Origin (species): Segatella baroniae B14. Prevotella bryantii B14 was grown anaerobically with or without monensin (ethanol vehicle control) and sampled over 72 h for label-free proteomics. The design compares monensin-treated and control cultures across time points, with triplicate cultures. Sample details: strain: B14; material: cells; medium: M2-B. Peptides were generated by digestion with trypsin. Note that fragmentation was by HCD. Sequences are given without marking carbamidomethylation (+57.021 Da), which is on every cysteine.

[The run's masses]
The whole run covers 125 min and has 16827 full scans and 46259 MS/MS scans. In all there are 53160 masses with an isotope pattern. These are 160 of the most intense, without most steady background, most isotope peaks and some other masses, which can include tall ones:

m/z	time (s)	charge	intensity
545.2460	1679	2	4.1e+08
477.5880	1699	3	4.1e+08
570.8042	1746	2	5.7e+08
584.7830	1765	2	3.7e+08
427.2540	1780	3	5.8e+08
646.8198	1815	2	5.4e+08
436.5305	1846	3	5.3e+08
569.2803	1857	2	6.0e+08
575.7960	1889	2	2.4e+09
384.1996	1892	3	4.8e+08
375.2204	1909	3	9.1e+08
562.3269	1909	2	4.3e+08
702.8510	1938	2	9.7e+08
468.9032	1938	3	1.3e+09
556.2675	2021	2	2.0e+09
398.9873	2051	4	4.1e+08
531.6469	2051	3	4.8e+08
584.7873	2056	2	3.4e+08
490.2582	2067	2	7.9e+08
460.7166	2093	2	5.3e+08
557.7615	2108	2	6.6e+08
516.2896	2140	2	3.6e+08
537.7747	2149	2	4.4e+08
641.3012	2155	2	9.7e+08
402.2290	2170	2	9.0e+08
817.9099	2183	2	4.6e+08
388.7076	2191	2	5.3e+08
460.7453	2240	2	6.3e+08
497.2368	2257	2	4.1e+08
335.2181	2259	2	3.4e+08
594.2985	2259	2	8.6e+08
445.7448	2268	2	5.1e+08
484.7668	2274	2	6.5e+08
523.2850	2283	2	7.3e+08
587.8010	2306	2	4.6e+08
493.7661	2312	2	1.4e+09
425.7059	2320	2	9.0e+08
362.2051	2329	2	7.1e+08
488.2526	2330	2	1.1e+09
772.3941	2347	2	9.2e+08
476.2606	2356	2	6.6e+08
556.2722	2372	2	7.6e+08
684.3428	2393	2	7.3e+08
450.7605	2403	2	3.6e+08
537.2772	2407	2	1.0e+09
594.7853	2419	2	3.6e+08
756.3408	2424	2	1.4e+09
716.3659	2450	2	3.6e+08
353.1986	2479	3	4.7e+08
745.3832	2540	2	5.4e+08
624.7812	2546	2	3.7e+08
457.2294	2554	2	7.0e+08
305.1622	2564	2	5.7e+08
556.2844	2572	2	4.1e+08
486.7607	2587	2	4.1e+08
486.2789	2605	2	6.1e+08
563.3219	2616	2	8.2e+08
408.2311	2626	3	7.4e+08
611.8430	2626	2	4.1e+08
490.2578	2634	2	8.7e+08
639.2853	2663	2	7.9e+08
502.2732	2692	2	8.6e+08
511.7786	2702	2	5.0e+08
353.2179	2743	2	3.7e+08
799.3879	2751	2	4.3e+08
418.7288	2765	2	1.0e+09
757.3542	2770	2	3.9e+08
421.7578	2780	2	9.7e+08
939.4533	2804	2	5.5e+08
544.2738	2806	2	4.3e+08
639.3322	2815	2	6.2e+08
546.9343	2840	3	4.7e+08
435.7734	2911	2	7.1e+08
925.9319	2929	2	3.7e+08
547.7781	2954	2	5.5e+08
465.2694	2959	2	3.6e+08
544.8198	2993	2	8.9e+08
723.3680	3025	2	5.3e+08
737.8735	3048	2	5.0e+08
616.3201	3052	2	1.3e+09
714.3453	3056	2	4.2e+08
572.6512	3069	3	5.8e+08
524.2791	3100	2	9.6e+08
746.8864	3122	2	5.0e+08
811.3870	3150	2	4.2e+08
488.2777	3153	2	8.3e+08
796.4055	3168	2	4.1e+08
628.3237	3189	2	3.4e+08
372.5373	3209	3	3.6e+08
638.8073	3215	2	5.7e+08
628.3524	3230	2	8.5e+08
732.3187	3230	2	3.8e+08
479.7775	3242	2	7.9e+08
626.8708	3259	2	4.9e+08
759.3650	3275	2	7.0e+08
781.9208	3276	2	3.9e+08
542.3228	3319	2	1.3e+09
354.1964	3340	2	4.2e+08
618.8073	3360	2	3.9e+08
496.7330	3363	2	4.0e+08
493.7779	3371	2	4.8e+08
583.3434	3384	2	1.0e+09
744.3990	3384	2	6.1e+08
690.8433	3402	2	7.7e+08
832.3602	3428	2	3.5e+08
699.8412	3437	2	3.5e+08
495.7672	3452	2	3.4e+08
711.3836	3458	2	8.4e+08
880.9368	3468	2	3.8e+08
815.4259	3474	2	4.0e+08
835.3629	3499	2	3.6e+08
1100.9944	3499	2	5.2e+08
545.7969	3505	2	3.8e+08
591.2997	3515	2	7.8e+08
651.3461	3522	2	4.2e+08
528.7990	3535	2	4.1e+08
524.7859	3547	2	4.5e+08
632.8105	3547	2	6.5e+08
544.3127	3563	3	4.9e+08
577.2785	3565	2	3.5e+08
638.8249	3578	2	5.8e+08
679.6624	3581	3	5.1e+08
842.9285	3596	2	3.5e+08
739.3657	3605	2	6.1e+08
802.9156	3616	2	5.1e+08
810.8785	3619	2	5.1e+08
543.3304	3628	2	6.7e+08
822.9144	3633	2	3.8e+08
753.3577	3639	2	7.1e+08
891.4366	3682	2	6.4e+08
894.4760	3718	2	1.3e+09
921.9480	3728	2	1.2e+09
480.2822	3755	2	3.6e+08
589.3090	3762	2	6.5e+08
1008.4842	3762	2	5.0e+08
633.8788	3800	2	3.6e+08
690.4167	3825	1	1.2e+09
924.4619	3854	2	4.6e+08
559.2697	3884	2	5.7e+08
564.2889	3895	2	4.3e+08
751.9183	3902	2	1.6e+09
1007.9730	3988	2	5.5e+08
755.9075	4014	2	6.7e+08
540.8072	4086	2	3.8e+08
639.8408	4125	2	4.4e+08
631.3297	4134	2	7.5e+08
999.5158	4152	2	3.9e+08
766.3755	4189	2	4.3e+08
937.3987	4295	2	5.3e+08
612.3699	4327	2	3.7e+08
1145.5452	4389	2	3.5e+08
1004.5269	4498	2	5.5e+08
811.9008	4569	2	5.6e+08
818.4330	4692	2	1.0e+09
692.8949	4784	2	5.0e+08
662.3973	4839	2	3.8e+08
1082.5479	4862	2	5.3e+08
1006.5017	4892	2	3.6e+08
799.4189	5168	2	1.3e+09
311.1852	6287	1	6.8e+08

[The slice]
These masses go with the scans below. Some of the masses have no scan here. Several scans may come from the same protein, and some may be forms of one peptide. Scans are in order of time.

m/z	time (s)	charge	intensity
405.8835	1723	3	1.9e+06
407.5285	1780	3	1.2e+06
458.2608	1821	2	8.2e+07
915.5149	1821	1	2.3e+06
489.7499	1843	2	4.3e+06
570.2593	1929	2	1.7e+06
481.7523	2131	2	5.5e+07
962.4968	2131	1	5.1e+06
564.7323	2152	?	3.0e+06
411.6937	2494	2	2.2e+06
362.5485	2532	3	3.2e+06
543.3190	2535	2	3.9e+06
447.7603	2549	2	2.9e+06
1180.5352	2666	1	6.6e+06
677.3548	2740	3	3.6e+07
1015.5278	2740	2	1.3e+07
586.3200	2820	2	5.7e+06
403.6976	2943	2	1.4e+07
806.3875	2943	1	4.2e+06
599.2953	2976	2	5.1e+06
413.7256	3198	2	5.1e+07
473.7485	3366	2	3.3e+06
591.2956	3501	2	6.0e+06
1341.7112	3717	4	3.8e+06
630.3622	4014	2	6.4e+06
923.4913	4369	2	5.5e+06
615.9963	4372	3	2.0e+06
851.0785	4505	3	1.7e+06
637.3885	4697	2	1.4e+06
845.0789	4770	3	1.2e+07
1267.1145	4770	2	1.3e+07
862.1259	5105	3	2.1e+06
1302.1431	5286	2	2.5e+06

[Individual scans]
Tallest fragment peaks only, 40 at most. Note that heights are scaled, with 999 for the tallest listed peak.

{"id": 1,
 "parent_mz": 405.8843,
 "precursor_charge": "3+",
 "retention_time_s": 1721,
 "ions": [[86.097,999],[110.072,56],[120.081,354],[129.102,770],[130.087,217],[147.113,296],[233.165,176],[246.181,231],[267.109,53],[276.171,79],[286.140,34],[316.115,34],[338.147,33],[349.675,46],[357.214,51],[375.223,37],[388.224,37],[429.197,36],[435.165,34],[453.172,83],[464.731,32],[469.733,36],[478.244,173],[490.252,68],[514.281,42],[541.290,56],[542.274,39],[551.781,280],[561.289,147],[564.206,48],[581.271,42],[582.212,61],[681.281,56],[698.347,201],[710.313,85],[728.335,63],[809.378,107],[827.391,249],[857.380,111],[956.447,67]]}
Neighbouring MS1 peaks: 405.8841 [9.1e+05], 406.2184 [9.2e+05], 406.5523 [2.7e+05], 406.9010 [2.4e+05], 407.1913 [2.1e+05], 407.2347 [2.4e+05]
Best hit: IFKEHADEVK (99%)
Protein: 4-alpha-glucanotransferase (malQ, D8DXY6, Segatella baroniae)
Interpreted peaks: 86.097 -> immonium L/I, 129.102 -> y1-H2O+, 120.081 -> immonium F, 147.113 -> y1+, 551.781 -> y9++, 827.391 -> y7+, 246.181 -> y2+, 130.087 -> y1-NH3+, 698.347 -> y6+, 233.165 -> a2+, 478.244 -> y8++, 561.289 -> y5+, 809.378 -> y7-H2O+, 453.172 -> EHAD internal, 276.171 -> FK internal, 490.252 -> y4+, 110.072 -> immonium H, 267.109 -> EH internal, 357.214 -> y3-H2O+, 349.675 -> y6++, 542.274 -> FKEH internal, 375.223 -> y3+, 469.733 -> y8-NH3++, 316.115 -> ADE internal, 338.147 -> EHA internal

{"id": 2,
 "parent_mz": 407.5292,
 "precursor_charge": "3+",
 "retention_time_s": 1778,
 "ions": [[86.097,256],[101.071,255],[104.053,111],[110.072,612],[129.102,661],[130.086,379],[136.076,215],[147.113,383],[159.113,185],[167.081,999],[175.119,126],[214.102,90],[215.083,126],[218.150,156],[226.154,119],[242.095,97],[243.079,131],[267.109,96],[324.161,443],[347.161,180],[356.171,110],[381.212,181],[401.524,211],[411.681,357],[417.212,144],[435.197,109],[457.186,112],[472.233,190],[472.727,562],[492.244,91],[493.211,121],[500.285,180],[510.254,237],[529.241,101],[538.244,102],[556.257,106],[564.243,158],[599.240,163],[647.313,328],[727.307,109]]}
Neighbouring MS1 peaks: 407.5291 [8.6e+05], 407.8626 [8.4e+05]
Best hit: QMQSVHEYAK (99%)
Protein: 4-alpha-glucanotransferase (malQ, D8DXY6, Segatella baroniae)
Interpreted peaks: 129.102 -> y1-H2O+, 110.072 -> immonium H, 472.727 -> y8-NH3++, 324.161 -> y5++, 147.113 -> y1+, 130.086 -> y1-NH3+, 411.681 -> b7-H2O++, 647.313 -> y5+, 101.071 -> a1+, 510.254 -> y4+, 136.076 -> immonium Y, 401.524 -> prec-H2O+++, 472.233 -> y8-H2O++, 381.212 -> y3+, 347.161 -> b6-H2O++, 218.150 -> y2+, 417.212 -> y7++, 243.079 -> b2-NH3+, 493.211 -> b8-H2O++, 457.186 -> b4-H2O+, 104.053 -> immonium M, 356.171 -> b6++, 556.257 -> b5-H2O+, 538.244 -> y9-NH3++, 529.241 -> VHEY internal, 242.095 -> b2-H2O+, 267.109 -> HE internal, 492.244 -> y4-H2O+

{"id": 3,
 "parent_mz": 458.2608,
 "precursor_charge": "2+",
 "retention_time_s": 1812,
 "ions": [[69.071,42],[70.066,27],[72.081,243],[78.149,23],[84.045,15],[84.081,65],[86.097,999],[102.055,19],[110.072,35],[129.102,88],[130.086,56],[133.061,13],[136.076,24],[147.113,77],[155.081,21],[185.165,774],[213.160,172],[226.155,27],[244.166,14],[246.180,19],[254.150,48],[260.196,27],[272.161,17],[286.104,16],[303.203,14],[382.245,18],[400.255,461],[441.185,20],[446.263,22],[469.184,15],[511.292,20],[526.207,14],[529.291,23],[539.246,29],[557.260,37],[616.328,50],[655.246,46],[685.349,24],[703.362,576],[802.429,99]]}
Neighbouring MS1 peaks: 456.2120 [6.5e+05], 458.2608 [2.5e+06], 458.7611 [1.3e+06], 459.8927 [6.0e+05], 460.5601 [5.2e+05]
Best hit: IVSSEPGVK (99%)
Protein: Elongation factor P (efp, D8DU64, Segatella baroniae)
Interpreted peaks: 86.097 -> immonium L/I, 185.165 -> a2+, 703.362 -> y7+, 400.255 -> y4+, 72.081 -> immonium V, 213.160 -> b2+, 802.429 -> y8+, 129.102 -> y1-H2O+, 147.113 -> y1+, 84.081 -> immonium K-NH3, 130.086 -> y1-NH3+, 616.328 -> y6+, 254.150 -> PGV internal, 70.066 -> immonium P, 685.349 -> y7-H2O+, 155.081 -> PG internal, 511.292 -> y5-H2O+, 246.180 -> y2+, 102.055 -> immonium E, 382.245 -> y4-H2O+, 84.045 -> immonium E-H2O, 303.203 -> y3+

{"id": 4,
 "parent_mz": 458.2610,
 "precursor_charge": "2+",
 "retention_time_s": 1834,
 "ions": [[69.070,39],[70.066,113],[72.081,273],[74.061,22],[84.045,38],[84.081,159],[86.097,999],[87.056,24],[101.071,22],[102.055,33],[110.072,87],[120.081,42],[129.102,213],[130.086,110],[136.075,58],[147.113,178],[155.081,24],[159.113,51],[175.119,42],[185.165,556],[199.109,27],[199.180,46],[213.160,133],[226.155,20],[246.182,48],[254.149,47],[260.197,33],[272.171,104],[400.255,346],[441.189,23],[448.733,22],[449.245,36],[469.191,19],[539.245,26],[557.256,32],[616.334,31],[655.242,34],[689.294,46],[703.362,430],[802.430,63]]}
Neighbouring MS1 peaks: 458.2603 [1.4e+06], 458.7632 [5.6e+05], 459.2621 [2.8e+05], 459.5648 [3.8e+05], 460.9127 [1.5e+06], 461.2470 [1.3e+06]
The same precursor as scan 3 and at about the same time. Shared peaks include that scan's b2+, y1+, y2+, y4+, y6+, y7+ and y8+.
Best hit: IVSSEPGVK (99%)
Protein: Elongation factor P (efp, D8DU64, Segatella baroniae)
Interpreted peaks: 86.097 -> immonium L/I, 185.165 -> a2+, 703.362 -> y7+, 400.255 -> y4+, 72.081 -> immonium V, 129.102 -> y1-H2O+, 147.113 -> y1+, 84.081 -> immonium K-NH3, 213.160 -> b2+, 70.066 -> immonium P, 130.086 -> y1-NH3+, 802.430 -> y8+, 246.182 -> y2+, 254.149 -> PGV internal, 84.045 -> immonium E-H2O, 102.055 -> immonium E, 616.334 -> y6+, 155.081 -> PG internal

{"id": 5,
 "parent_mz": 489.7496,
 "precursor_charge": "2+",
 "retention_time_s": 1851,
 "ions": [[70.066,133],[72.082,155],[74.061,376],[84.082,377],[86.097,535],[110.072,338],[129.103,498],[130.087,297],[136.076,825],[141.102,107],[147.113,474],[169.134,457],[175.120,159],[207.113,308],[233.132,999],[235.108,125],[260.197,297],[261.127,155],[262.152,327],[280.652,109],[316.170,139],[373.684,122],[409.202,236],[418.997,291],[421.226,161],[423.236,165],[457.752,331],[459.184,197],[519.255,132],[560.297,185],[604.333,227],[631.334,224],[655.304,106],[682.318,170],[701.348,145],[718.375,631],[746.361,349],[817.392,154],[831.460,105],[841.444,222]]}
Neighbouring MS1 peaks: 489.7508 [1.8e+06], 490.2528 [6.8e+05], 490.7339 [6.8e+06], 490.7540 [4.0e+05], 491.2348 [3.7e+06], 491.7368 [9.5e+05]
Best hit: M[Oxidation]INSQEIK (99%)
Protein: Elongation factor P (efp, D8DU64, Segatella baroniae)
Interpreted peaks: 233.132 -> a2+, 718.375 -> y6+, 86.097 -> immonium L/I, 129.103 -> y1-H2O+, 147.113 -> y1+, 84.082 -> immonium K-NH3, 457.752 -> prec-CH4SO++, 130.087 -> y1-NH3+, 260.197 -> y2+, 604.333 -> y5+, 459.184 -> NSQE internal, 261.127 -> b2+, 701.348 -> y6-NH3+, 655.304 -> b6-CH4SO+, 831.460 -> y7+
Apparently also in the isolation window: YADAHTFR/2 at m/z 490.73, with 175.120 -> y1+, 235.108 -> b2+, 423.236 -> y3+, 560.297 -> y4+, 631.334 -> y5+, 746.361 -> y6+, 817.392 -> y7+

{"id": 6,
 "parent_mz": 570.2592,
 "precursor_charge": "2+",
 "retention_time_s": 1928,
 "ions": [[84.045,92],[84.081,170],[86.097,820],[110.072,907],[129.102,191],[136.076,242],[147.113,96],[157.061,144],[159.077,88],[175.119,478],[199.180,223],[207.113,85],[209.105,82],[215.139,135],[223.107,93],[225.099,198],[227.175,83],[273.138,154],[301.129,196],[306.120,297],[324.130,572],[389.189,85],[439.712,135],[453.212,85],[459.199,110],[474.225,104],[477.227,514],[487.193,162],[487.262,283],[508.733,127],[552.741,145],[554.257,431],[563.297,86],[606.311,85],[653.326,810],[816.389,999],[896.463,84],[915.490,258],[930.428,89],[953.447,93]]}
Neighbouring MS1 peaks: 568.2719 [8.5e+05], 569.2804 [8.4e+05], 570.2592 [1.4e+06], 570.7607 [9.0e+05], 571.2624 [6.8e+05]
Best hit: GEHYVTYDR (99%)
Protein: 4-alpha-glucanotransferase (malQ, D8DXY6, Segatella baroniae)
Interpreted peaks: 816.389 -> y6+, 110.072 -> immonium H, 653.326 -> y5+, 324.130 -> b3+, 477.227 -> y7++, 175.119 -> y1+, 554.257 -> y4+, 306.120 -> b3-H2O+, 136.076 -> immonium Y, 301.129 -> HY internal, 487.193 -> b4+, 459.199 -> a4+, 953.447 -> y7+, 84.045 -> immonium E-H2O, 159.077 -> a2+, 453.212 -> y3+

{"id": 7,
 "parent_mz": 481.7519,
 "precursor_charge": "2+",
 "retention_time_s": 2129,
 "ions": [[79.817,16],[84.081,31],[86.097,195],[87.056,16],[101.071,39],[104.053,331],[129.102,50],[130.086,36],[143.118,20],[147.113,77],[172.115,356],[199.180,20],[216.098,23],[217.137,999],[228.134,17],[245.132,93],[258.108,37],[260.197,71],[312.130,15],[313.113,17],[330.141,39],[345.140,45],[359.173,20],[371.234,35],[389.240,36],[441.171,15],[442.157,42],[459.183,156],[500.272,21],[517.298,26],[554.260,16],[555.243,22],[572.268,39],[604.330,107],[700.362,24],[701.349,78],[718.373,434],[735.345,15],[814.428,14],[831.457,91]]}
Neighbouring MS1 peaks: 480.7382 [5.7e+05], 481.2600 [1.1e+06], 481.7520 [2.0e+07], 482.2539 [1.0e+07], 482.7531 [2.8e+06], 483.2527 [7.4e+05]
Against scan 5, this peptide measures about 16.00 Da lighter. Shared peaks include scan 5's y1+, y2+, y5+, y6+ and y7+. Moved by the same mass: that scan's b2+ to 245.132.
Best hit: MINSQEIK (99%)
Protein: Elongation factor P (efp, D8DU64, Segatella baroniae)
Interpreted peaks: 217.137 -> a2+, 718.373 -> y6+, 104.053 -> immonium M, 86.097 -> immonium L/I, 459.183 -> NSQE internal, 604.330 -> y5+, 245.132 -> b2+, 831.457 -> y7+, 701.349 -> y6-NH3+, 147.113 -> y1+, 260.197 -> y2+, 129.102 -> y1-H2O+, 345.140 -> SQE internal, 101.071 -> immonium Q, 330.141 -> NSQ internal, 258.108 -> QE internal, 389.240 -> y3+, 130.086 -> y1-NH3+, 84.081 -> immonium K-NH3, 517.298 -> y4+, 700.362 -> y6-H2O+, 216.098 -> SQ internal, 500.272 -> y4-NH3+, 359.173 -> b3+, 228.134 -> IN internal, 87.056 -> immonium N, 312.130 -> NSQ-H2O internal, 814.428 -> y7-NH3+

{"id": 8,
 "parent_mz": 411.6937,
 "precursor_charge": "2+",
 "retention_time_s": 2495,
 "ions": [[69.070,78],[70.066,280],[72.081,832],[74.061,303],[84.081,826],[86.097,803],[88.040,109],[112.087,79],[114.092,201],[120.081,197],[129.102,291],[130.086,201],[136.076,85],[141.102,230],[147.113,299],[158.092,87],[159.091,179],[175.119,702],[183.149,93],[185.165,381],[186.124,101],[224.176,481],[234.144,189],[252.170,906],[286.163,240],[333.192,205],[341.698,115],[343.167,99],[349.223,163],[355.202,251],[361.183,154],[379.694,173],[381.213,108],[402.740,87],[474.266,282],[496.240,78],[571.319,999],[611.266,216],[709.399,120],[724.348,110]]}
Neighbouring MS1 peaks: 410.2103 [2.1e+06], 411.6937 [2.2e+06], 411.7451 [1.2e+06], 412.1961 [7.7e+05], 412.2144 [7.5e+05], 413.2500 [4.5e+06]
Best hit: M[Oxidation]DGGIWK (90%)
Protein: Elongation factor P (efp, D8DU64, Segatella baroniae)
Interpreted peaks: 84.081 -> immonium K-NH3, 86.097 -> immonium L/I, 147.113 -> y1+, 129.102 -> y1-H2O+, 333.192 -> y2+, 130.086 -> y1-NH3+, 159.091 -> immonium W, 379.694 -> prec-CH4SO++, 88.040 -> immonium D
Apparently also in the isolation window: VLDDFSK/2 at m/z 412.21, with 234.144 -> y2+, 381.213 -> y3+, 496.240 -> y4+, 611.266 -> y5+, 724.348 -> y6+

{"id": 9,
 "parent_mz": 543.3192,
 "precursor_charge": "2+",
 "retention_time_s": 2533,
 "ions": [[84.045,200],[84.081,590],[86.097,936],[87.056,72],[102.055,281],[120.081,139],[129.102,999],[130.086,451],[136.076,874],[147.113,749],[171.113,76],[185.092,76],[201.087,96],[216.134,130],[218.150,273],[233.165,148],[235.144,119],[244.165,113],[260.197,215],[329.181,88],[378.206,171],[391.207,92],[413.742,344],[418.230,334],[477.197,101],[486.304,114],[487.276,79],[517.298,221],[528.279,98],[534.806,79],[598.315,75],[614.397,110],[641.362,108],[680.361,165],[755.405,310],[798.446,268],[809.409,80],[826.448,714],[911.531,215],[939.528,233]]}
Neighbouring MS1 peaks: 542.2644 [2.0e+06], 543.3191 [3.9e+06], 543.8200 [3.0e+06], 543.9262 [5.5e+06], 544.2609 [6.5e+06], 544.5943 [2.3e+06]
Best hit: LREELNALK (99%)
Protein: 4-alpha-glucanotransferase (malQ, D8DXY6, Segatella baroniae)
Interpreted peaks: 129.102 -> y1-H2O+, 86.097 -> immonium L/I, 147.113 -> y1+, 826.448 -> b7+, 84.081 -> immonium K-NH3, 130.086 -> y1-NH3+, 755.405 -> b6+, 102.055 -> immonium E, 798.446 -> a7+, 939.528 -> b8+, 260.197 -> y2+, 911.531 -> a8+, 84.045 -> immonium E-H2O, 378.206 -> b6++, 641.362 -> b5+, 528.279 -> b4+, 809.409 -> b7-NH3+, 534.806 -> prec-NH3++, 87.056 -> immonium N

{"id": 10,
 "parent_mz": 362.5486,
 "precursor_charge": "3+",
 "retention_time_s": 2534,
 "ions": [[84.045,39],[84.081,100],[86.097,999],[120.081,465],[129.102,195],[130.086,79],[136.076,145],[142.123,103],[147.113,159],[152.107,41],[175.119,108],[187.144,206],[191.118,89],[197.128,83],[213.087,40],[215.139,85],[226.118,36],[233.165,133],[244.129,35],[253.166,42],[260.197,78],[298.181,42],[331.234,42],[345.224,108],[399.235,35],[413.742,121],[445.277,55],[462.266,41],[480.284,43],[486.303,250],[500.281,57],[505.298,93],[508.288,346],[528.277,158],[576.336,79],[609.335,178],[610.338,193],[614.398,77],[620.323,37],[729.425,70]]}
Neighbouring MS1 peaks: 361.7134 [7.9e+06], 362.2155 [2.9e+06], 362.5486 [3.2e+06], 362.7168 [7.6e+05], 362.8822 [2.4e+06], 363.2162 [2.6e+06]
The same neutral mass as scan 9, in a different charge state and at about the same time. The peaks in common include scan 9's b4+, y1+ and y2+.
Best hit: LREELNALK (99%)
Protein: 4-alpha-glucanotransferase (malQ, D8DXY6, Segatella baroniae)
Interpreted peaks: 86.097 -> immonium L/I, 129.102 -> y1-H2O+, 147.113 -> y1+, 528.277 -> b4+, 84.081 -> immonium K-NH3, 191.118 -> b3-H2O++, 130.086 -> y1-NH3+, 260.197 -> y2+, 500.281 -> a4+, 445.277 -> y4+, 253.166 -> b2-NH3+, 331.234 -> y3+, 84.045 -> immonium E-H2O, 399.235 -> b3+

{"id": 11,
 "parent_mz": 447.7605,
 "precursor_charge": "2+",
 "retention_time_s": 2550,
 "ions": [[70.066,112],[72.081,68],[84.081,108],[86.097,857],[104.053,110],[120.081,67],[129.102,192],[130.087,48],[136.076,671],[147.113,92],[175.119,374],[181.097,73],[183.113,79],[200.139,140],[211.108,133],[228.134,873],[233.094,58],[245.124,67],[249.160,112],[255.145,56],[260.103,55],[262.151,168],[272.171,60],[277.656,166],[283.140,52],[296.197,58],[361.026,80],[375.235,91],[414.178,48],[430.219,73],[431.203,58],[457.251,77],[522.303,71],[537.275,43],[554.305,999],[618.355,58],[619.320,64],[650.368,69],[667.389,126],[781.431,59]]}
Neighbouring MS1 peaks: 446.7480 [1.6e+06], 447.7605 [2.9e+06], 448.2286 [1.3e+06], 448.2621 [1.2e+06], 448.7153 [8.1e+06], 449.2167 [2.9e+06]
Best hit: INIPANPR (99%)
Protein: 4-alpha-glucanotransferase (malQ, D8DXY6, Segatella baroniae)
Interpreted peaks: 554.305 -> y5+, 228.134 -> b2+, 86.097 -> immonium L/I, 175.119 -> y1+, 277.656 -> y5++, 200.139 -> a2+, 211.108 -> b2-NH3+, 667.389 -> y6+, 70.066 -> immonium P, 457.251 -> y4+, 272.171 -> y2+, 781.431 -> y7+, 255.145 -> y2-NH3+, 283.140 -> PAN internal, 537.275 -> y5-NH3+

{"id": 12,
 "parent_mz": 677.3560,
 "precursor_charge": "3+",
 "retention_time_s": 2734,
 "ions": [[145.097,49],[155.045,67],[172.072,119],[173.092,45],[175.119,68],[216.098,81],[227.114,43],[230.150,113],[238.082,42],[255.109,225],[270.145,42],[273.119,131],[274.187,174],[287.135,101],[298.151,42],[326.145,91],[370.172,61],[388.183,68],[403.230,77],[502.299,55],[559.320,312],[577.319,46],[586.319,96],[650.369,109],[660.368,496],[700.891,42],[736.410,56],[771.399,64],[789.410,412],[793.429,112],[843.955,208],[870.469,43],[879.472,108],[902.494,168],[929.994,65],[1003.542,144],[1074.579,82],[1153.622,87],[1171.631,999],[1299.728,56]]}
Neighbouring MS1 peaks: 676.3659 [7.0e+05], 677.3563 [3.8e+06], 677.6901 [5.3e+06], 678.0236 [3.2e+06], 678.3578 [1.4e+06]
Best hit: GNTATNATKPATLETGVEVR (99%)
Protein: Elongation factor P (efp, D8DU64, Segatella baroniae)
Interpreted peaks: 1171.631 -> y11+, 660.368 -> y6+, 789.410 -> y7+, 559.320 -> y5+, 255.109 -> b3-H2O+, 843.955 -> y16++, 274.187 -> y2+, 902.494 -> y8+, 1003.542 -> y9+, 273.119 -> b3+, 172.072 -> b2+, 230.150 -> TK internal, 793.429 -> y15++, 650.369 -> y12++, 879.472 -> y17++, 287.135 -> NTA internal, 586.319 -> y11++, 326.145 -> b4-H2O+, 1153.622 -> y11-H2O+, 1074.579 -> y10+, 216.098 -> NT internal, 403.230 -> y3+, 175.119 -> y1+, 388.183 -> NTAT internal, 155.045 -> b2-NH3+, 929.994 -> y18++, 771.399 -> y7-H2O+, 1299.728 -> y12+, 736.410 -> y14++, 502.299 -> y4+, 145.097 -> TA-CO internal, 577.319 -> y11-H2O++, 173.092 -> TA internal, 870.469 -> y17-H2O++, 270.145 -> PAT internal, 700.891 -> y13++

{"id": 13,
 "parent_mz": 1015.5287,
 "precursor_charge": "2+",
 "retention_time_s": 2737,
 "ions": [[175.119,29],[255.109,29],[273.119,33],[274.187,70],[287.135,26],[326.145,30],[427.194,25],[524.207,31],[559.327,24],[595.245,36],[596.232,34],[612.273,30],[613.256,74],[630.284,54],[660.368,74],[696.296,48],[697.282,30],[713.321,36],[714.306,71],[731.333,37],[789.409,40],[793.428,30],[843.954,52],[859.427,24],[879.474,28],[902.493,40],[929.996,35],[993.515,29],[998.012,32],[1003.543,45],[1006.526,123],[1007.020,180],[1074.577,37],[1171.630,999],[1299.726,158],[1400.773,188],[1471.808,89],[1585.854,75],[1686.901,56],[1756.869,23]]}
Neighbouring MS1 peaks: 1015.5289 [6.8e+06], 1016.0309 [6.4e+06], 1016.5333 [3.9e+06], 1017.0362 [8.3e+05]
Same neutral mass as scan 12, at another charge and at about the same time. The peaks in common include that scan's y9+, y10+, y11+, y12+, y15++, y16++, y17++ and y18++.
Best hit: GNTATNATKPATLETGVEVR (99%)
Protein: Elongation factor P (efp, D8DU64, Segatella baroniae)
Interpreted peaks: 1171.630 -> y11+, 1400.773 -> y13+, 1007.020 -> prec-NH3++, 1299.726 -> y12+, 1006.526 -> prec-H2O++, 1471.808 -> y14+, 1585.854 -> y15+, 660.368 -> y6+, 613.256 -> b7-NH3+, 714.306 -> b8-NH3+, 274.187 -> y2+, 1686.901 -> y16+, 630.284 -> b7+, 843.954 -> y16++, 1003.543 -> y9+, 789.409 -> y7+, 902.493 -> y8+, 1074.577 -> y10+, 731.333 -> b8+, 713.321 -> b8-H2O+, 929.996 -> y18++, 273.119 -> b3+, 793.428 -> y15++, 326.145 -> b4-H2O+, 612.273 -> b7-H2O+, 255.109 -> b3-H2O+, 175.119 -> y1+, 879.474 -> y17++, 287.135 -> NTA internal, 427.194 -> b5-H2O+, 859.427 -> b9+, 1756.869 -> b18+

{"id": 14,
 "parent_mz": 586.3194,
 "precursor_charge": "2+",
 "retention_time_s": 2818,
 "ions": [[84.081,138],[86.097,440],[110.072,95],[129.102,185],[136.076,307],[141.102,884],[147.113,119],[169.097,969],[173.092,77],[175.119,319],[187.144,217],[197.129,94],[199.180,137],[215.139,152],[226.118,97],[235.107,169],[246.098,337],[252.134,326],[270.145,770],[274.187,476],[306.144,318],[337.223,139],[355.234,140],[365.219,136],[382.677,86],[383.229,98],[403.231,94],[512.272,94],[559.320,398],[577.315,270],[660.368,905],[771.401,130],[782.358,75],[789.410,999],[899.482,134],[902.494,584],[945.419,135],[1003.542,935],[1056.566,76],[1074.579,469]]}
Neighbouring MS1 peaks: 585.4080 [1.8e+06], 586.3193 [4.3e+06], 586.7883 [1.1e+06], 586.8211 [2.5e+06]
Relative to scan 13, this peptide measures about 858.42 Da lighter. The peaks in common include scan 13's y1+, y2+, y6+, y7+, y8+, y9+ and y10+.
Best hit: PATLETGVEVR (99%)
Protein: Elongation factor P (efp, D8DU64, Segatella baroniae)
Interpreted peaks: 789.410 -> y7+, 169.097 -> b2+, 1003.542 -> y9+, 660.368 -> y6+, 141.102 -> a2+, 270.145 -> b3+, 902.494 -> y8+, 274.187 -> y2+, 1074.579 -> y10+, 86.097 -> immonium L/I, 559.320 -> y5+, 252.134 -> b3-H2O+, 175.119 -> y1+, 577.315 -> prec-H2O++, 187.144 -> TL-CO internal, 215.139 -> TL internal, 355.234 -> a4+, 365.219 -> b4-H2O+, 771.401 -> y7-H2O+, 383.229 -> b4+, 512.272 -> b5+, 197.129 -> TL-H2O internal, 403.231 -> y3+, 173.092 -> AT internal, 1056.566 -> y10-H2O+

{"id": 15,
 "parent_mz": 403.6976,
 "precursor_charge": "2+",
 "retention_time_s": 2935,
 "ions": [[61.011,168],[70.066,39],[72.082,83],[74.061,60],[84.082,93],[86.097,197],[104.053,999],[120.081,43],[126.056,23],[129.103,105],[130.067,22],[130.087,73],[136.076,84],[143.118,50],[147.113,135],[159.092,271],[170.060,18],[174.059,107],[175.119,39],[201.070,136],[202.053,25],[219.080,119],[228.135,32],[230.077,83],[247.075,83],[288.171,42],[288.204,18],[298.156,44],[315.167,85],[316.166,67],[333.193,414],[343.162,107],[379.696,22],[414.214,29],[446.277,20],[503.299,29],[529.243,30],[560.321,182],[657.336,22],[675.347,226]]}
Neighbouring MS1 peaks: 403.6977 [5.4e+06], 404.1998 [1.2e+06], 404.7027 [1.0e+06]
Best hit: MDGGIWK (99%)
Protein: Elongation factor P (efp, D8DU64, Segatella baroniae)
Interpreted peaks: 104.053 -> immonium M, 333.193 -> y2+, 159.092 -> immonium W, 675.347 -> y6+, 86.097 -> immonium L/I, 560.321 -> y5+, 147.113 -> y1+, 219.080 -> a2+, 343.162 -> DGGI internal, 129.103 -> y1-H2O+, 84.082 -> immonium K-NH3, 247.075 -> b2+, 230.077 -> DGG internal, 130.087 -> y1-NH3+, 316.166 -> y2-NH3+, 228.135 -> GGI internal, 503.299 -> y4+, 414.214 -> GGIW internal, 657.336 -> y6-H2O+, 446.277 -> y3+

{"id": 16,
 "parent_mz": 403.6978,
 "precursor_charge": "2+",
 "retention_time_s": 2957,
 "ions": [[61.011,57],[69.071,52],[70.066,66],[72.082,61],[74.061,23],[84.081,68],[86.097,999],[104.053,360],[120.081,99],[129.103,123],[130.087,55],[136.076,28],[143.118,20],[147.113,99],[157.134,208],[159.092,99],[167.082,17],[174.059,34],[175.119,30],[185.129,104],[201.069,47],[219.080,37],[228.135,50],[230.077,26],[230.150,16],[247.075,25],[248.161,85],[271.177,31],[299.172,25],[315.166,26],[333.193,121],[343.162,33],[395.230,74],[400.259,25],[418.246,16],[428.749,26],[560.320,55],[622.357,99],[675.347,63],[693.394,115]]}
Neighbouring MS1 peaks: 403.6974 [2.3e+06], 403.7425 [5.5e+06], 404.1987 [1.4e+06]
Same precursor as scan 15 and at about the same time. Recurring here: that scan's b2+, y1+, y2+, y5+ and y6+.
Best hit: MDGGIWK (95%)
Protein: Elongation factor P (efp, D8DU64, Segatella baroniae)
Interpreted peaks: 86.097 -> immonium L/I, 104.053 -> immonium M, 129.103 -> y1-H2O+, 333.193 -> y2+, 147.113 -> y1+, 159.092 -> immonium W, 84.081 -> immonium K-NH3, 675.347 -> y6+, 560.320 -> y5+, 130.087 -> y1-NH3+, 228.135 -> GGI internal, 219.080 -> a2+, 343.162 -> DGGI internal, 230.077 -> DGG internal, 247.075 -> b2+
Apparently also in the isolation window: IAGGIFTK/2 at m/z 403.74, with 185.129 -> b2+, 248.161 -> y2+, 299.172 -> b4+, 395.230 -> y3+, 622.357 -> y6+, 693.394 -> y7+

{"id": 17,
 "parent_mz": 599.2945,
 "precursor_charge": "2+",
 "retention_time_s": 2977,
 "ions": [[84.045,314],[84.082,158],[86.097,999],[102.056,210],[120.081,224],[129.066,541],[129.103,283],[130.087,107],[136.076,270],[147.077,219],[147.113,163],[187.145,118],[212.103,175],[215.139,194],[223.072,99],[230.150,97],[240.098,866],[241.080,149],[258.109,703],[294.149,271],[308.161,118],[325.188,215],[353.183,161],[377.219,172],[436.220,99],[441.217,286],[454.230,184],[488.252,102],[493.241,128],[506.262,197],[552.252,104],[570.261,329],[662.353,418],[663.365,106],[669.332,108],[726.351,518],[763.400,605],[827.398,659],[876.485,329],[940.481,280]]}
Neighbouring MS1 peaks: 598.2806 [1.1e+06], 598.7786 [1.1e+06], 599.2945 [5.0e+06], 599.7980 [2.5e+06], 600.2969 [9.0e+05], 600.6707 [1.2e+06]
Best hit: EQITGVEFM[Oxidation]K (99%)
Protein: Elongation factor P (efp, D8DU64, Segatella baroniae)
Interpreted peaks: 86.097 -> immonium L/I, 240.098 -> b2-H2O+, 258.109 -> b2+, 827.398 -> y7+, 763.400 -> y7-CH4SO+, 726.351 -> y6+, 662.353 -> y6-CH4SO+, 570.261 -> y4+, 876.485 -> y8-CH4SO+, 84.045 -> immonium E-H2O, 441.217 -> y3+, 129.103 -> y1-H2O+, 940.481 -> y8+, 294.149 -> y2+, 120.081 -> immonium F, 102.056 -> a1+, 506.262 -> y4-CH4SO+, 215.139 -> IT internal, 454.230 -> b4-H2O+, 377.219 -> y3-CH4SO+, 147.113 -> y1+, 353.183 -> b3-H2O+, 84.082 -> immonium K-NH3, 241.080 -> b2-NH3+, 187.145 -> IT-CO internal, 669.332 -> y5+, 130.087 -> y1-NH3+, 552.252 -> y4-H2O+, 230.150 -> y2-CH4SO+

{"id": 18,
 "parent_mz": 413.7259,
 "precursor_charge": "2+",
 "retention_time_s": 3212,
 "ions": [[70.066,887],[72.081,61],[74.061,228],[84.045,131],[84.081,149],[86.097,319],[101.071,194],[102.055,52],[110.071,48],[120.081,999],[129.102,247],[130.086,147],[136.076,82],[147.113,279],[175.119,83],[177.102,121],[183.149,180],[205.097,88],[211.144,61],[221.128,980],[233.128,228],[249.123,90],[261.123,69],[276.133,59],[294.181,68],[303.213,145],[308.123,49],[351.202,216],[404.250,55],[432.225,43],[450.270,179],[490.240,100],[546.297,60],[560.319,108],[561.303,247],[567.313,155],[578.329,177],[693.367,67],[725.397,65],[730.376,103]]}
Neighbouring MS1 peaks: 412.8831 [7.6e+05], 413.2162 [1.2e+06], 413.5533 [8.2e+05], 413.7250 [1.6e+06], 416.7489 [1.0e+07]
Best hit: TFQVGFK (99%)
Protein: Elongation factor P (efp, D8DU64, Segatella baroniae)
Interpreted peaks: 120.081 -> immonium F, 221.128 -> a2+, 147.113 -> y1+, 129.102 -> y1-H2O+, 561.303 -> y5-NH3+, 74.061 -> a1+, 351.202 -> y3+, 101.071 -> immonium Q, 450.270 -> y4+, 578.329 -> y5+, 84.081 -> immonium K-NH3, 130.086 -> y1-NH3+, 84.045 -> immonium Q-NH3, 177.102 -> GF-CO internal, 249.123 -> b2+, 205.097 -> GF internal, 294.181 -> y2+, 725.397 -> y6+, 72.081 -> immonium V, 276.133 -> FQ internal, 432.225 -> FQVG internal

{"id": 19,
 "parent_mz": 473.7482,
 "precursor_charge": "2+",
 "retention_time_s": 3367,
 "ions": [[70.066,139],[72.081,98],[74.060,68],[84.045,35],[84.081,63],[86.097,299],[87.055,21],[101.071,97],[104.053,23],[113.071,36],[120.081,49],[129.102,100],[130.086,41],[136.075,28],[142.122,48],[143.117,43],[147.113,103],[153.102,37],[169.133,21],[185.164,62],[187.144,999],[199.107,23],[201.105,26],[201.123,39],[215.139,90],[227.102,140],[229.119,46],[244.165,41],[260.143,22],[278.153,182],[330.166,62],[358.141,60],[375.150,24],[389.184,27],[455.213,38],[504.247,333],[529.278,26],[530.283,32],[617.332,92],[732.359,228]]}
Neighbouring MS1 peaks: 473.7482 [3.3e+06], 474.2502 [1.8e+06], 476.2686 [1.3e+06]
Best hit: TIDLPEMK (99%)
Protein: 4-alpha-glucanotransferase (malQ, D8DXY6, Segatella baroniae)
Interpreted peaks: 187.144 -> a2+, 504.247 -> y4+, 86.097 -> immonium L/I, 732.359 -> y6+, 278.153 -> y2+, 227.102 -> PE internal, 70.066 -> immonium P, 147.113 -> y1+, 129.102 -> y1-H2O+, 617.332 -> y5+, 215.139 -> b2+, 74.060 -> a1+, 84.081 -> immonium K-NH3, 330.166 -> b3+, 358.141 -> PEM internal, 229.119 -> ID internal, 130.086 -> y1-NH3+, 201.123 -> ID-CO internal, 455.213 -> DLPE internal, 84.045 -> immonium E-H2O, 389.184 -> y3-H2O+, 199.107 -> PE-CO internal, 104.053 -> immonium M, 260.143 -> y2-H2O+

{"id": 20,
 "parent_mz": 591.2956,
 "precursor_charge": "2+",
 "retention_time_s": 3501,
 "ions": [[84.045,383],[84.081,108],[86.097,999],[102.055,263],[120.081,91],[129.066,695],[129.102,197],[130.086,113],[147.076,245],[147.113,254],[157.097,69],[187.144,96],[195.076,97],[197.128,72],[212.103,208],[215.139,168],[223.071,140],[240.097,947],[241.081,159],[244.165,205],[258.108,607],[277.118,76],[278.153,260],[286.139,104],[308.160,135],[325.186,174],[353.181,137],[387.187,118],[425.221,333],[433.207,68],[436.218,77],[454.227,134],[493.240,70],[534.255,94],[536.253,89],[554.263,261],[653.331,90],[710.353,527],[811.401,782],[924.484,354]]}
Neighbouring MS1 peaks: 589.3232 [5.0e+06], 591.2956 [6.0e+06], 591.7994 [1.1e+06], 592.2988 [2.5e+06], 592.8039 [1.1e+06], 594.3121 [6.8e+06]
Against scan 17, this peptide measures about 16.00 Da lighter. Recurring here: that scan's b2+ and y1+. Shifted by that mass: scan 17's y2+ to 278.153, y3+ to 425.221, y4+ to 554.263, y5+ to 653.331, y6+ to 710.353.
Best hit: EQITGVEFMK (99%)
Protein: Elongation factor P (efp, D8DU64, Segatella baroniae)
Interpreted peaks: 86.097 -> immonium L/I, 240.097 -> b2-H2O+, 811.401 -> y7+, 258.108 -> b2+, 710.353 -> y6+, 84.045 -> immonium E-H2O, 924.484 -> y8+, 425.221 -> y3+, 102.055 -> a1+, 554.263 -> y4+, 278.153 -> y2+, 147.113 -> y1+, 129.102 -> y1-H2O+, 215.139 -> IT internal, 241.081 -> b2-NH3+, 353.181 -> b3-H2O+, 454.227 -> b4-H2O+, 387.187 -> TGVE internal, 130.086 -> y1-NH3+, 84.081 -> immonium K-NH3, 286.139 -> GVE internal, 187.144 -> IT-CO internal, 120.081 -> immonium F, 653.331 -> y5+, 536.253 -> y4-H2O+, 277.118 -> EF internal, 197.128 -> IT-H2O internal, 157.097 -> GV internal, 433.207 -> GVEF internal

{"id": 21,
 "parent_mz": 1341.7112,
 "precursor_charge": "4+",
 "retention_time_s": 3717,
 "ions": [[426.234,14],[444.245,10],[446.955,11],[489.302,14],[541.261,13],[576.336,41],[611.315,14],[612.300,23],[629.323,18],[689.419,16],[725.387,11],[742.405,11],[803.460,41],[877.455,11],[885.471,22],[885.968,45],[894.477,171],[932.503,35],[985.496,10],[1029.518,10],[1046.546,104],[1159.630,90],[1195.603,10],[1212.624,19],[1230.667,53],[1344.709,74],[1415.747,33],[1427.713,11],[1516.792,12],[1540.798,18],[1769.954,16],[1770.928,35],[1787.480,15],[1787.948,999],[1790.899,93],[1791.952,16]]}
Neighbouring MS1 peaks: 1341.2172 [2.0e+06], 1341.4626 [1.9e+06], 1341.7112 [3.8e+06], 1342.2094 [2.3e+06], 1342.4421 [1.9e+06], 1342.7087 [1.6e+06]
Best hit: no confident match

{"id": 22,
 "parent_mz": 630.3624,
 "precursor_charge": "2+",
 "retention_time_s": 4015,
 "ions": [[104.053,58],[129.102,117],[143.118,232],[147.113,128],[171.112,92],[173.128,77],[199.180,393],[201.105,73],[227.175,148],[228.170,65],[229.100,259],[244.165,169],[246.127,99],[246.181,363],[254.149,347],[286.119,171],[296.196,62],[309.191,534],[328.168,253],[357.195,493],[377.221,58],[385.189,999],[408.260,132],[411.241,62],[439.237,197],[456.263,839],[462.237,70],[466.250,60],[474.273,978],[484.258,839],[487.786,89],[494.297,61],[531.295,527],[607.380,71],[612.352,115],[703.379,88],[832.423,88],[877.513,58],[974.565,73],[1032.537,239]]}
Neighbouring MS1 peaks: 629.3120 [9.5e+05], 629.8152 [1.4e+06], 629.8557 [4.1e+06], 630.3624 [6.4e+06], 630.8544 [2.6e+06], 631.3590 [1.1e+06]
Best hit: ILSLELQSMPK isolated at M+1 (90%)
Protein: 4-alpha-glucanotransferase (malQ, D8DXY6, Segatella baroniae)
Interpreted peaks: 357.195 -> y3-H2O+, 199.180 -> a2+, 1032.537 -> y9+, 244.165 -> y2+, 227.175 -> b2+, 147.113 -> y1+, 129.102 -> y1-H2O+, 832.423 -> y7+, 703.379 -> y6+, 462.237 -> y4+, 296.196 -> b3-H2O+, 104.053 -> immonium M

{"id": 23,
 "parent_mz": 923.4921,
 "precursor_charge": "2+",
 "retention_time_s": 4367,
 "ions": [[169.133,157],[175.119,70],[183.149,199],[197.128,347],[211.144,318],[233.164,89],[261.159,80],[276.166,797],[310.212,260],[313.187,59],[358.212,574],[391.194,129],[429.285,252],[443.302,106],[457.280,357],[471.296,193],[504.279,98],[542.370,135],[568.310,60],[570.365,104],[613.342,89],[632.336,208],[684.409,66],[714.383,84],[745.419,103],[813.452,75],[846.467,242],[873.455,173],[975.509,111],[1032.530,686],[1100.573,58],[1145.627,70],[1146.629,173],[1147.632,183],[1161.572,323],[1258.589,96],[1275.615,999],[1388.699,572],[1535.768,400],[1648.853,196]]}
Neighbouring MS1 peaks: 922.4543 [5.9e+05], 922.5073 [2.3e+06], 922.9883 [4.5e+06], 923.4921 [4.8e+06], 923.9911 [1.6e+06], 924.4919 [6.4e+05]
Best hit: VPLFINEGETIQIDTR isolated at M+1 (99%)
Protein: Elongation factor P (efp, D8DU64, Segatella baroniae)
Interpreted peaks: 1275.615 -> y11+, 276.166 -> y2+, 1032.530 -> y9+, 358.212 -> PLF internal, 1388.699 -> y12+, 1535.768 -> y13+, 457.280 -> b4+, 197.128 -> b2+, 1161.572 -> y10+, 211.144 -> PL internal, 310.212 -> b3+, 429.285 -> a4+, 846.467 -> y7+, 632.336 -> y5+, 183.149 -> PL-CO internal, 1648.853 -> y14+, 471.296 -> PLFI internal, 873.455 -> y15++, 169.133 -> a2+, 542.370 -> a5+, 391.194 -> y3+, 975.509 -> y8+, 570.365 -> b5+, 745.419 -> y6+, 504.279 -> y4+, 1258.589 -> y11-NH3+, 233.164 -> LF-CO internal, 714.383 -> PLFINE internal, 261.159 -> LF internal, 813.452 -> b7+, 175.119 -> y1+, 684.409 -> b6+

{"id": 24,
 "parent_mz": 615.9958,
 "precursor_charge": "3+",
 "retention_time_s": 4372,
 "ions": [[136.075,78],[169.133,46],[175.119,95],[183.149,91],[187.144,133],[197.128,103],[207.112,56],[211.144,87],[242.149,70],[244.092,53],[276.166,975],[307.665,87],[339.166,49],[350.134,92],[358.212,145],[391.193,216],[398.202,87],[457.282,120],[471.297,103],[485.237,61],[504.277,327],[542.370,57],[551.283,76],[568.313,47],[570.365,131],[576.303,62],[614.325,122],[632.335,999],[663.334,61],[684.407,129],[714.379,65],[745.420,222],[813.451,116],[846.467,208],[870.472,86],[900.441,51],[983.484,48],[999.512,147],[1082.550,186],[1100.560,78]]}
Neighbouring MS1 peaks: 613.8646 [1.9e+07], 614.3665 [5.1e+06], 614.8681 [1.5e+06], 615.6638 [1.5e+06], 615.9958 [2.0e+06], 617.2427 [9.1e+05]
Best hit: VPLFINEGETIQIDTR isolated at M+1 (98%)
Protein: Elongation factor P (efp, D8DU64, Segatella baroniae)
Interpreted peaks: 632.335 -> y5+, 276.166 -> y2+, 504.277 -> y4+, 745.420 -> y6+, 391.193 -> y3+, 846.467 -> y7+, 1082.550 -> b10-H2O+, 999.512 -> b9+, 358.212 -> PLF internal, 570.365 -> b5+, 684.407 -> b6+, 614.325 -> y5-H2O+, 457.282 -> b4+, 813.451 -> b7+, 471.297 -> PLFI internal, 197.128 -> b2+, 175.119 -> y1+, 183.149 -> PL-CO internal, 307.665 -> y5-H2O++, 211.144 -> PL internal, 870.472 -> b8+, 1100.560 -> b10+, 242.149 -> IQ internal, 714.379 -> PLFINE internal, 542.370 -> a5+, 244.092 -> NE internal, 169.133 -> a2+

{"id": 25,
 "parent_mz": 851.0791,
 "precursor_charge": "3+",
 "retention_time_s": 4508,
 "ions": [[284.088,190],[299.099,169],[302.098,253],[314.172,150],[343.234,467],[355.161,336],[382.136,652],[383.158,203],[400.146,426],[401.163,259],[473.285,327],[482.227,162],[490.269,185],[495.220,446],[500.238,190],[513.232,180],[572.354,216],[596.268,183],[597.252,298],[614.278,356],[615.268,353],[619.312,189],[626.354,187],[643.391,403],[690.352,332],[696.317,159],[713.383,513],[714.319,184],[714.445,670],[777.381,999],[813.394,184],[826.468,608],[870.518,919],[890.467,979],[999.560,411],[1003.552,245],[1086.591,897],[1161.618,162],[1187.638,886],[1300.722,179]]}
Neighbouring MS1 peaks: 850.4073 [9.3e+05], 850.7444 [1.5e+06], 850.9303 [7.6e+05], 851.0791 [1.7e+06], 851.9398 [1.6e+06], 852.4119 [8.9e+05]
Best hit: EGDVVDVVTDTEEGTILSAEM[Oxidation]PVK isolated at M+2 (99%)
Protein: Elongation factor P (efp, D8DU64, Segatella baroniae)
Interpreted peaks: 777.381 -> y7+, 890.467 -> y8+, 1086.591 -> y10-H2O+, 826.468 -> y8-CH4SO+, 713.383 -> y7-CH4SO+, 343.234 -> y3+, 615.268 -> b6+, 690.352 -> y6+, 597.252 -> b6-H2O+, 401.163 -> b4+, 302.098 -> b3+, 1003.552 -> y9+, 383.158 -> b4-H2O+, 284.088 -> b3-H2O+, 500.238 -> b5+, 619.312 -> y5+, 626.354 -> y6-CH4SO+, 490.269 -> y4+, 714.319 -> b7+, 813.394 -> b8+, 1161.618 -> y11+, 482.227 -> b5-H2O+, 696.317 -> b7-H2O+, 314.172 -> DVV internal

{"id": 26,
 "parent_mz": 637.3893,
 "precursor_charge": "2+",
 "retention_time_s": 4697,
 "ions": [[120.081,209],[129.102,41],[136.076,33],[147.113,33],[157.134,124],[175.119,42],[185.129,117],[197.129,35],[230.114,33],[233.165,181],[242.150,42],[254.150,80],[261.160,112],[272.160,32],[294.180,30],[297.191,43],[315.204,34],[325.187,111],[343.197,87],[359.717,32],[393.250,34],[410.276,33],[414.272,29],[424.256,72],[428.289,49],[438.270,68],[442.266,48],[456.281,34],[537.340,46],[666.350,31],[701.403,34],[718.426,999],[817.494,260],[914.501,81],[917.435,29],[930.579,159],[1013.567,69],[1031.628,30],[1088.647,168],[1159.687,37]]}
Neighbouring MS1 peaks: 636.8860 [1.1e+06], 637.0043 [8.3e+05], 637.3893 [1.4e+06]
Best hit: LAGTLVPVFSLR isolated at M+1 (99%)
Protein: 4-alpha-glucanotransferase (malQ, D8DXY6, Segatella baroniae)
Interpreted peaks: 718.426 -> y6+, 817.494 -> y7+, 120.081 -> immonium F, 1088.647 -> y10+, 930.579 -> y8+, 157.134 -> a2+, 185.129 -> b2+, 325.187 -> b4-H2O+, 343.197 -> b4+, 254.150 -> GTL-H2O internal, 438.270 -> b5-H2O+, 428.289 -> a5+, 537.340 -> b6-H2O+, 175.119 -> y1+, 242.150 -> b3+, 1159.687 -> y11+, 197.129 -> VP internal, 456.281 -> b5+, 701.403 -> y6-NH3+, 315.204 -> a4+, 230.114 -> AGT internal, 272.160 -> GTL internal, 359.717 -> y6++, 1031.628 -> y9+

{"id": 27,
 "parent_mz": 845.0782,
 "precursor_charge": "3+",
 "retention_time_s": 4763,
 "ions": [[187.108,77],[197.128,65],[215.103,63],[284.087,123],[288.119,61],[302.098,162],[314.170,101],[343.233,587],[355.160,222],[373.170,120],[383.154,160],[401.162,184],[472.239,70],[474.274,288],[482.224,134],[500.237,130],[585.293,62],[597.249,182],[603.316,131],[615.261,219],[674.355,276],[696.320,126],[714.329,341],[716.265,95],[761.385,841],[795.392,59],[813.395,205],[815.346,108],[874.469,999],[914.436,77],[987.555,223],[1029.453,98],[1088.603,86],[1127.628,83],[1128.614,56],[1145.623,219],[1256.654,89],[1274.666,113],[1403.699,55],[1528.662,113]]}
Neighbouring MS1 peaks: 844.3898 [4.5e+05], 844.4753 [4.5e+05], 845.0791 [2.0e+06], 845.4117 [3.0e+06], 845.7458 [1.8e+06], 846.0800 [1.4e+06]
Best hit: EGDVVDVVTDTEEGTILSAEMPVK (99%)
Protein: Elongation factor P (efp, D8DU64, Segatella baroniae)
Interpreted peaks: 874.469 -> y8+, 761.385 -> y7+, 343.233 -> y3+, 714.329 -> b7+, 474.274 -> y4+, 674.355 -> y6+, 987.555 -> y9+, 615.261 -> b6+, 1145.623 -> y11+, 813.395 -> b8+, 401.162 -> b4+, 597.249 -> b6-H2O+, 302.098 -> b3+, 383.154 -> b4-H2O+, 482.224 -> b5-H2O+, 603.316 -> y5+, 500.237 -> b5+, 696.320 -> b7-H2O+, 284.087 -> b3-H2O+, 373.170 -> a4+, 1274.666 -> y12+, 1528.662 -> b15-H2O+, 314.170 -> DVV internal, 1256.654 -> y12-H2O+, 1088.603 -> y10+, 187.108 -> DV-CO internal, 914.436 -> b9+, 472.239 -> a5+, 197.128 -> PV internal, 215.103 -> DV internal, 288.119 -> EGT internal, 795.392 -> b8-H2O+, 1403.699 -> y13+

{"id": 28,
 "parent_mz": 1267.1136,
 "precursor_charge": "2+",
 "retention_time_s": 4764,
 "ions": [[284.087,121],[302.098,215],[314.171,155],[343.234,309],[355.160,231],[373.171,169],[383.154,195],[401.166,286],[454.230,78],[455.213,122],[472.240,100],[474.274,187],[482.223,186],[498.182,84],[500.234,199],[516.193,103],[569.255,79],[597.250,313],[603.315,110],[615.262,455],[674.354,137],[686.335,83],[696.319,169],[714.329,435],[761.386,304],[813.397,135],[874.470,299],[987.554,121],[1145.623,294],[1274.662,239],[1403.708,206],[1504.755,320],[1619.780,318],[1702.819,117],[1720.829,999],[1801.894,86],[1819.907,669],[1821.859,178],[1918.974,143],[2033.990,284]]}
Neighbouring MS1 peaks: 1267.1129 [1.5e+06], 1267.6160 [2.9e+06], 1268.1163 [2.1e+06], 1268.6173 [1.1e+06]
Same neutral mass as scan 27, at another charge and at about the same time. The peaks in common include that scan's y5+, y6+, y7+, y8+, y9+, y11+, y12+ and y13+.
Best hit: EGDVVDVVTDTEEGTILSAEMPVK (99%)
Protein: Elongation factor P (efp, D8DU64, Segatella baroniae)
Interpreted peaks: 1720.829 -> y16+, 1819.907 -> y17+, 615.262 -> b6+, 714.329 -> b7+, 1504.755 -> y14+, 1619.780 -> y15+, 597.250 -> b6-H2O+, 343.234 -> y3+, 761.386 -> y7+, 874.470 -> y8+, 1145.623 -> y11+, 401.166 -> b4+, 2033.990 -> y19+, 1274.662 -> y12+, 302.098 -> b3+, 1403.708 -> y13+, 500.234 -> b5+, 383.154 -> b4-H2O+, 474.274 -> y4+, 482.223 -> b5-H2O+, 373.171 -> a4+, 696.319 -> b7-H2O+, 314.171 -> DVV internal, 1918.974 -> y18+, 674.354 -> y6+, 813.397 -> b8+, 987.554 -> y9+, 284.087 -> b3-H2O+, 1702.819 -> y16-H2O+, 603.315 -> y5+, 472.240 -> a5+, 1801.894 -> y17-H2O+, 686.335 -> a7+

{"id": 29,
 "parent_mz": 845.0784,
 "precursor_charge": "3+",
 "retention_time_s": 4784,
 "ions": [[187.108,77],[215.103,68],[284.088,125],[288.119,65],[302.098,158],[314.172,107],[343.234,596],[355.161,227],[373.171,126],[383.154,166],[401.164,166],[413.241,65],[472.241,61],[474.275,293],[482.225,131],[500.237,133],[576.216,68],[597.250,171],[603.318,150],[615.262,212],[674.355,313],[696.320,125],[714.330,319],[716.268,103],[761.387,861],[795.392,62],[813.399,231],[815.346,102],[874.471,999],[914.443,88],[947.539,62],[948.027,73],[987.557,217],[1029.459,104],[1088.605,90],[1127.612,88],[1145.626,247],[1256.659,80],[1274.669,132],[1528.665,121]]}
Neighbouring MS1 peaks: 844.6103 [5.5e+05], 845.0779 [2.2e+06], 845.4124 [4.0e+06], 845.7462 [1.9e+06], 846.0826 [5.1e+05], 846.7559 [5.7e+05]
The same precursor as scan 27 and at about the same time. Recurring here: that scan's y5+, y6+, y7+, y8+, y9+, y10+, y11+ and y12+.
Best hit: EGDVVDVVTDTEEGTILSAEMPVK (99%)
Protein: Elongation factor P (efp, D8DU64, Segatella baroniae)
Interpreted peaks: 874.471 -> y8+, 761.387 -> y7+, 343.234 -> y3+, 714.330 -> b7+, 674.355 -> y6+, 474.275 -> y4+, 1145.626 -> y11+, 813.399 -> b8+, 987.557 -> y9+, 615.262 -> b6+, 597.250 -> b6-H2O+, 401.164 -> b4+, 383.154 -> b4-H2O+, 302.098 -> b3+, 603.318 -> y5+, 500.237 -> b5+, 1274.669 -> y12+, 482.225 -> b5-H2O+, 373.171 -> a4+, 284.088 -> b3-H2O+, 696.320 -> b7-H2O+, 1528.665 -> b15-H2O+, 314.172 -> DVV internal, 1088.605 -> y10+, 1127.612 -> y11-H2O+, 914.443 -> b9+, 1256.659 -> y12-H2O+, 187.108 -> DV-CO internal, 215.103 -> DV internal, 413.241 -> VVDV internal, 288.119 -> EGT internal, 795.392 -> b8-H2O+, 472.241 -> a5+

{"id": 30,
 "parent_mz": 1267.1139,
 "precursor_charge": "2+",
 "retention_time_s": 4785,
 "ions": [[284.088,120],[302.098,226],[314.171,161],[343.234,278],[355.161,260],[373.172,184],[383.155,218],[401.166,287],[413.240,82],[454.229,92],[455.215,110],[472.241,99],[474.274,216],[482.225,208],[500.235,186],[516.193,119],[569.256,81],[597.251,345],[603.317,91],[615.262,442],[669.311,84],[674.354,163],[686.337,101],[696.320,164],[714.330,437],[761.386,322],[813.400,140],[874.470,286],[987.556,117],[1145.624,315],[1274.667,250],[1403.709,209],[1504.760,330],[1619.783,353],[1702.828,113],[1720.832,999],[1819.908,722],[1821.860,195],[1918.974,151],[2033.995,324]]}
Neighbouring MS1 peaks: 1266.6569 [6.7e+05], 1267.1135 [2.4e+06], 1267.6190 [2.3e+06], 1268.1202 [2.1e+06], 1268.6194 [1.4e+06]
Same neutral mass as scan 29, in a different charge state and at about the same time. Shared peaks include scan 29's y4+, y5+, y6+, y7+, y8+, y9+, y11+ and y12+.
Best hit: EGDVVDVVTDTEEGTILSAEMPVK (99%)
Protein: Elongation factor P (efp, D8DU64, Segatella baroniae)
Interpreted peaks: 1720.832 -> y16+, 1819.908 -> y17+, 615.262 -> b6+, 714.330 -> b7+, 1619.783 -> y15+, 597.251 -> b6-H2O+, 1504.760 -> y14+, 2033.995 -> y19+, 761.386 -> y7+, 1145.624 -> y11+, 401.166 -> b4+, 874.470 -> y8+, 343.234 -> y3+, 1274.667 -> y12+, 302.098 -> b3+, 383.155 -> b4-H2O+, 474.274 -> y4+, 1403.709 -> y13+, 482.225 -> b5-H2O+, 500.235 -> b5+, 373.172 -> a4+, 696.320 -> b7-H2O+, 674.354 -> y6+, 314.171 -> DVV internal, 1918.974 -> y18+, 813.400 -> b8+, 284.088 -> b3-H2O+, 987.556 -> y9+, 1702.828 -> y16-H2O+, 686.337 -> a7+, 472.241 -> a5+, 603.317 -> y5+, 413.240 -> VVDV internal

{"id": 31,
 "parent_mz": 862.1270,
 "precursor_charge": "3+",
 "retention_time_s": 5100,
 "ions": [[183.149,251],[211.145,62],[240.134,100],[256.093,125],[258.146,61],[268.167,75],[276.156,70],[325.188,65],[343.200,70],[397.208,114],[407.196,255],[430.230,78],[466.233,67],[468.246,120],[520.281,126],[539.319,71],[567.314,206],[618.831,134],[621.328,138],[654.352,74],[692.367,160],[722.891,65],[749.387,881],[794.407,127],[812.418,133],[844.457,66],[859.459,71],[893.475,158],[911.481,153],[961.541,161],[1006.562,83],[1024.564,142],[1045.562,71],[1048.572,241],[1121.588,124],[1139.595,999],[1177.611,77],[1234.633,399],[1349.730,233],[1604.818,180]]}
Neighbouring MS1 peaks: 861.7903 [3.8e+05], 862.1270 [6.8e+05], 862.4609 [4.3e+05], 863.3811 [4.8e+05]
Best hit: not identified

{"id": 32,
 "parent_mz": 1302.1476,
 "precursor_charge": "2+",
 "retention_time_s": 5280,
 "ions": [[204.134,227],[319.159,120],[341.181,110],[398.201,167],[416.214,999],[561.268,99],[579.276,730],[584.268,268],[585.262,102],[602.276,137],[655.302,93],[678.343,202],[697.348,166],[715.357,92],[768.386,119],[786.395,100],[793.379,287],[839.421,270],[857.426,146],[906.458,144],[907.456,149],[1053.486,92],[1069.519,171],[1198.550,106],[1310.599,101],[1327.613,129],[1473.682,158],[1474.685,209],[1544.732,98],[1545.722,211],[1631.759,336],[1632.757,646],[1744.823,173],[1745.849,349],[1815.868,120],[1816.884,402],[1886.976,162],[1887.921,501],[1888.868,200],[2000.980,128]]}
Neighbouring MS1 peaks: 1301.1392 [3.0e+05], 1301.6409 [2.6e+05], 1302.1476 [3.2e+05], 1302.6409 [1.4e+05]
Best hit: no peptide assigned

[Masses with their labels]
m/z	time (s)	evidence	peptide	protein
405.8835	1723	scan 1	IFKEHADEVK	malQ
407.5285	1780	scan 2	QMQSVHEYAK	malQ
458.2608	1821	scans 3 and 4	IVSSEPGVK	efp
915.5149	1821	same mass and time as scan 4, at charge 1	IVSSEPGVK	efp
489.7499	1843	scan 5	M[Oxidation]INSQEIK	efp
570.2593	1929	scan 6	GEHYVTYDR	malQ
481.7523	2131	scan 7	MINSQEIK	efp
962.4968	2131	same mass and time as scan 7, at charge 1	MINSQEIK	efp
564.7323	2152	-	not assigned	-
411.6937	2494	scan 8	M[Oxidation]DGGIWK	efp
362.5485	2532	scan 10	LREELNALK	malQ
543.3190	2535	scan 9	LREELNALK	malQ
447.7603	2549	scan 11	INIPANPR	malQ
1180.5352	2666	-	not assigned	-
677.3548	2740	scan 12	GNTATNATKPATLETGVEVR	efp
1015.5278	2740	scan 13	GNTATNATKPATLETGVEVR	efp
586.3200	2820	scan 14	PATLETGVEVR	efp
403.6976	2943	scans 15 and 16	MDGGIWK	efp
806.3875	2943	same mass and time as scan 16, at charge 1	MDGGIWK	efp
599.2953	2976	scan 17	EQITGVEFM[Oxidation]K	efp
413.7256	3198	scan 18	TFQVGFK	efp
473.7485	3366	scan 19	TIDLPEMK	malQ
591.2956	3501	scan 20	EQITGVEFMK	efp
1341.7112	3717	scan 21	not assigned	-
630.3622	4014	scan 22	ILSLELQSMPK isolated at M+1	malQ
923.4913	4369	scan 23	VPLFINEGETIQIDTR isolated at M+1	efp
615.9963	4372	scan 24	VPLFINEGETIQIDTR isolated at M+1	efp
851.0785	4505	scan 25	EGDVVDVVTDTEEGTILSAEM[Oxidation]PVK isolated at M+2	efp
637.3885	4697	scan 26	LAGTLVPVFSLR isolated at M+1	malQ
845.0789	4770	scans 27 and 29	EGDVVDVVTDTEEGTILSAEMPVK	efp
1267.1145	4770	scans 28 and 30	EGDVVDVVTDTEEGTILSAEMPVK	efp
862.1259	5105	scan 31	not assigned	-
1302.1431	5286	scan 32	not assigned	-

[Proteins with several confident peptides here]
- Scans 1, 2, 6, 9, 10, 11, 19, 22 and 26: 8 peptides of 4-alpha-glucanotransferase (malQ, D8DXY6, Segatella baroniae). These scans cover residues 85-93, 210-217, 238-249, 330-338, 440-449, 591-600, 741-751 and 852-859 of its 893 residues.
- Scans 3, 4, 5, 7, 8, 12, 13, 14, 15, 16, 17, 18, 20, 23, 24, 25, 27, 28, 29 and 30: 9 peptides of Elongation factor P (efp, D8DU64, Segatella baroniae). These scans cover residues 1-8, 15-21, 53-59, 96-129 and 134-178 of its 188 residues.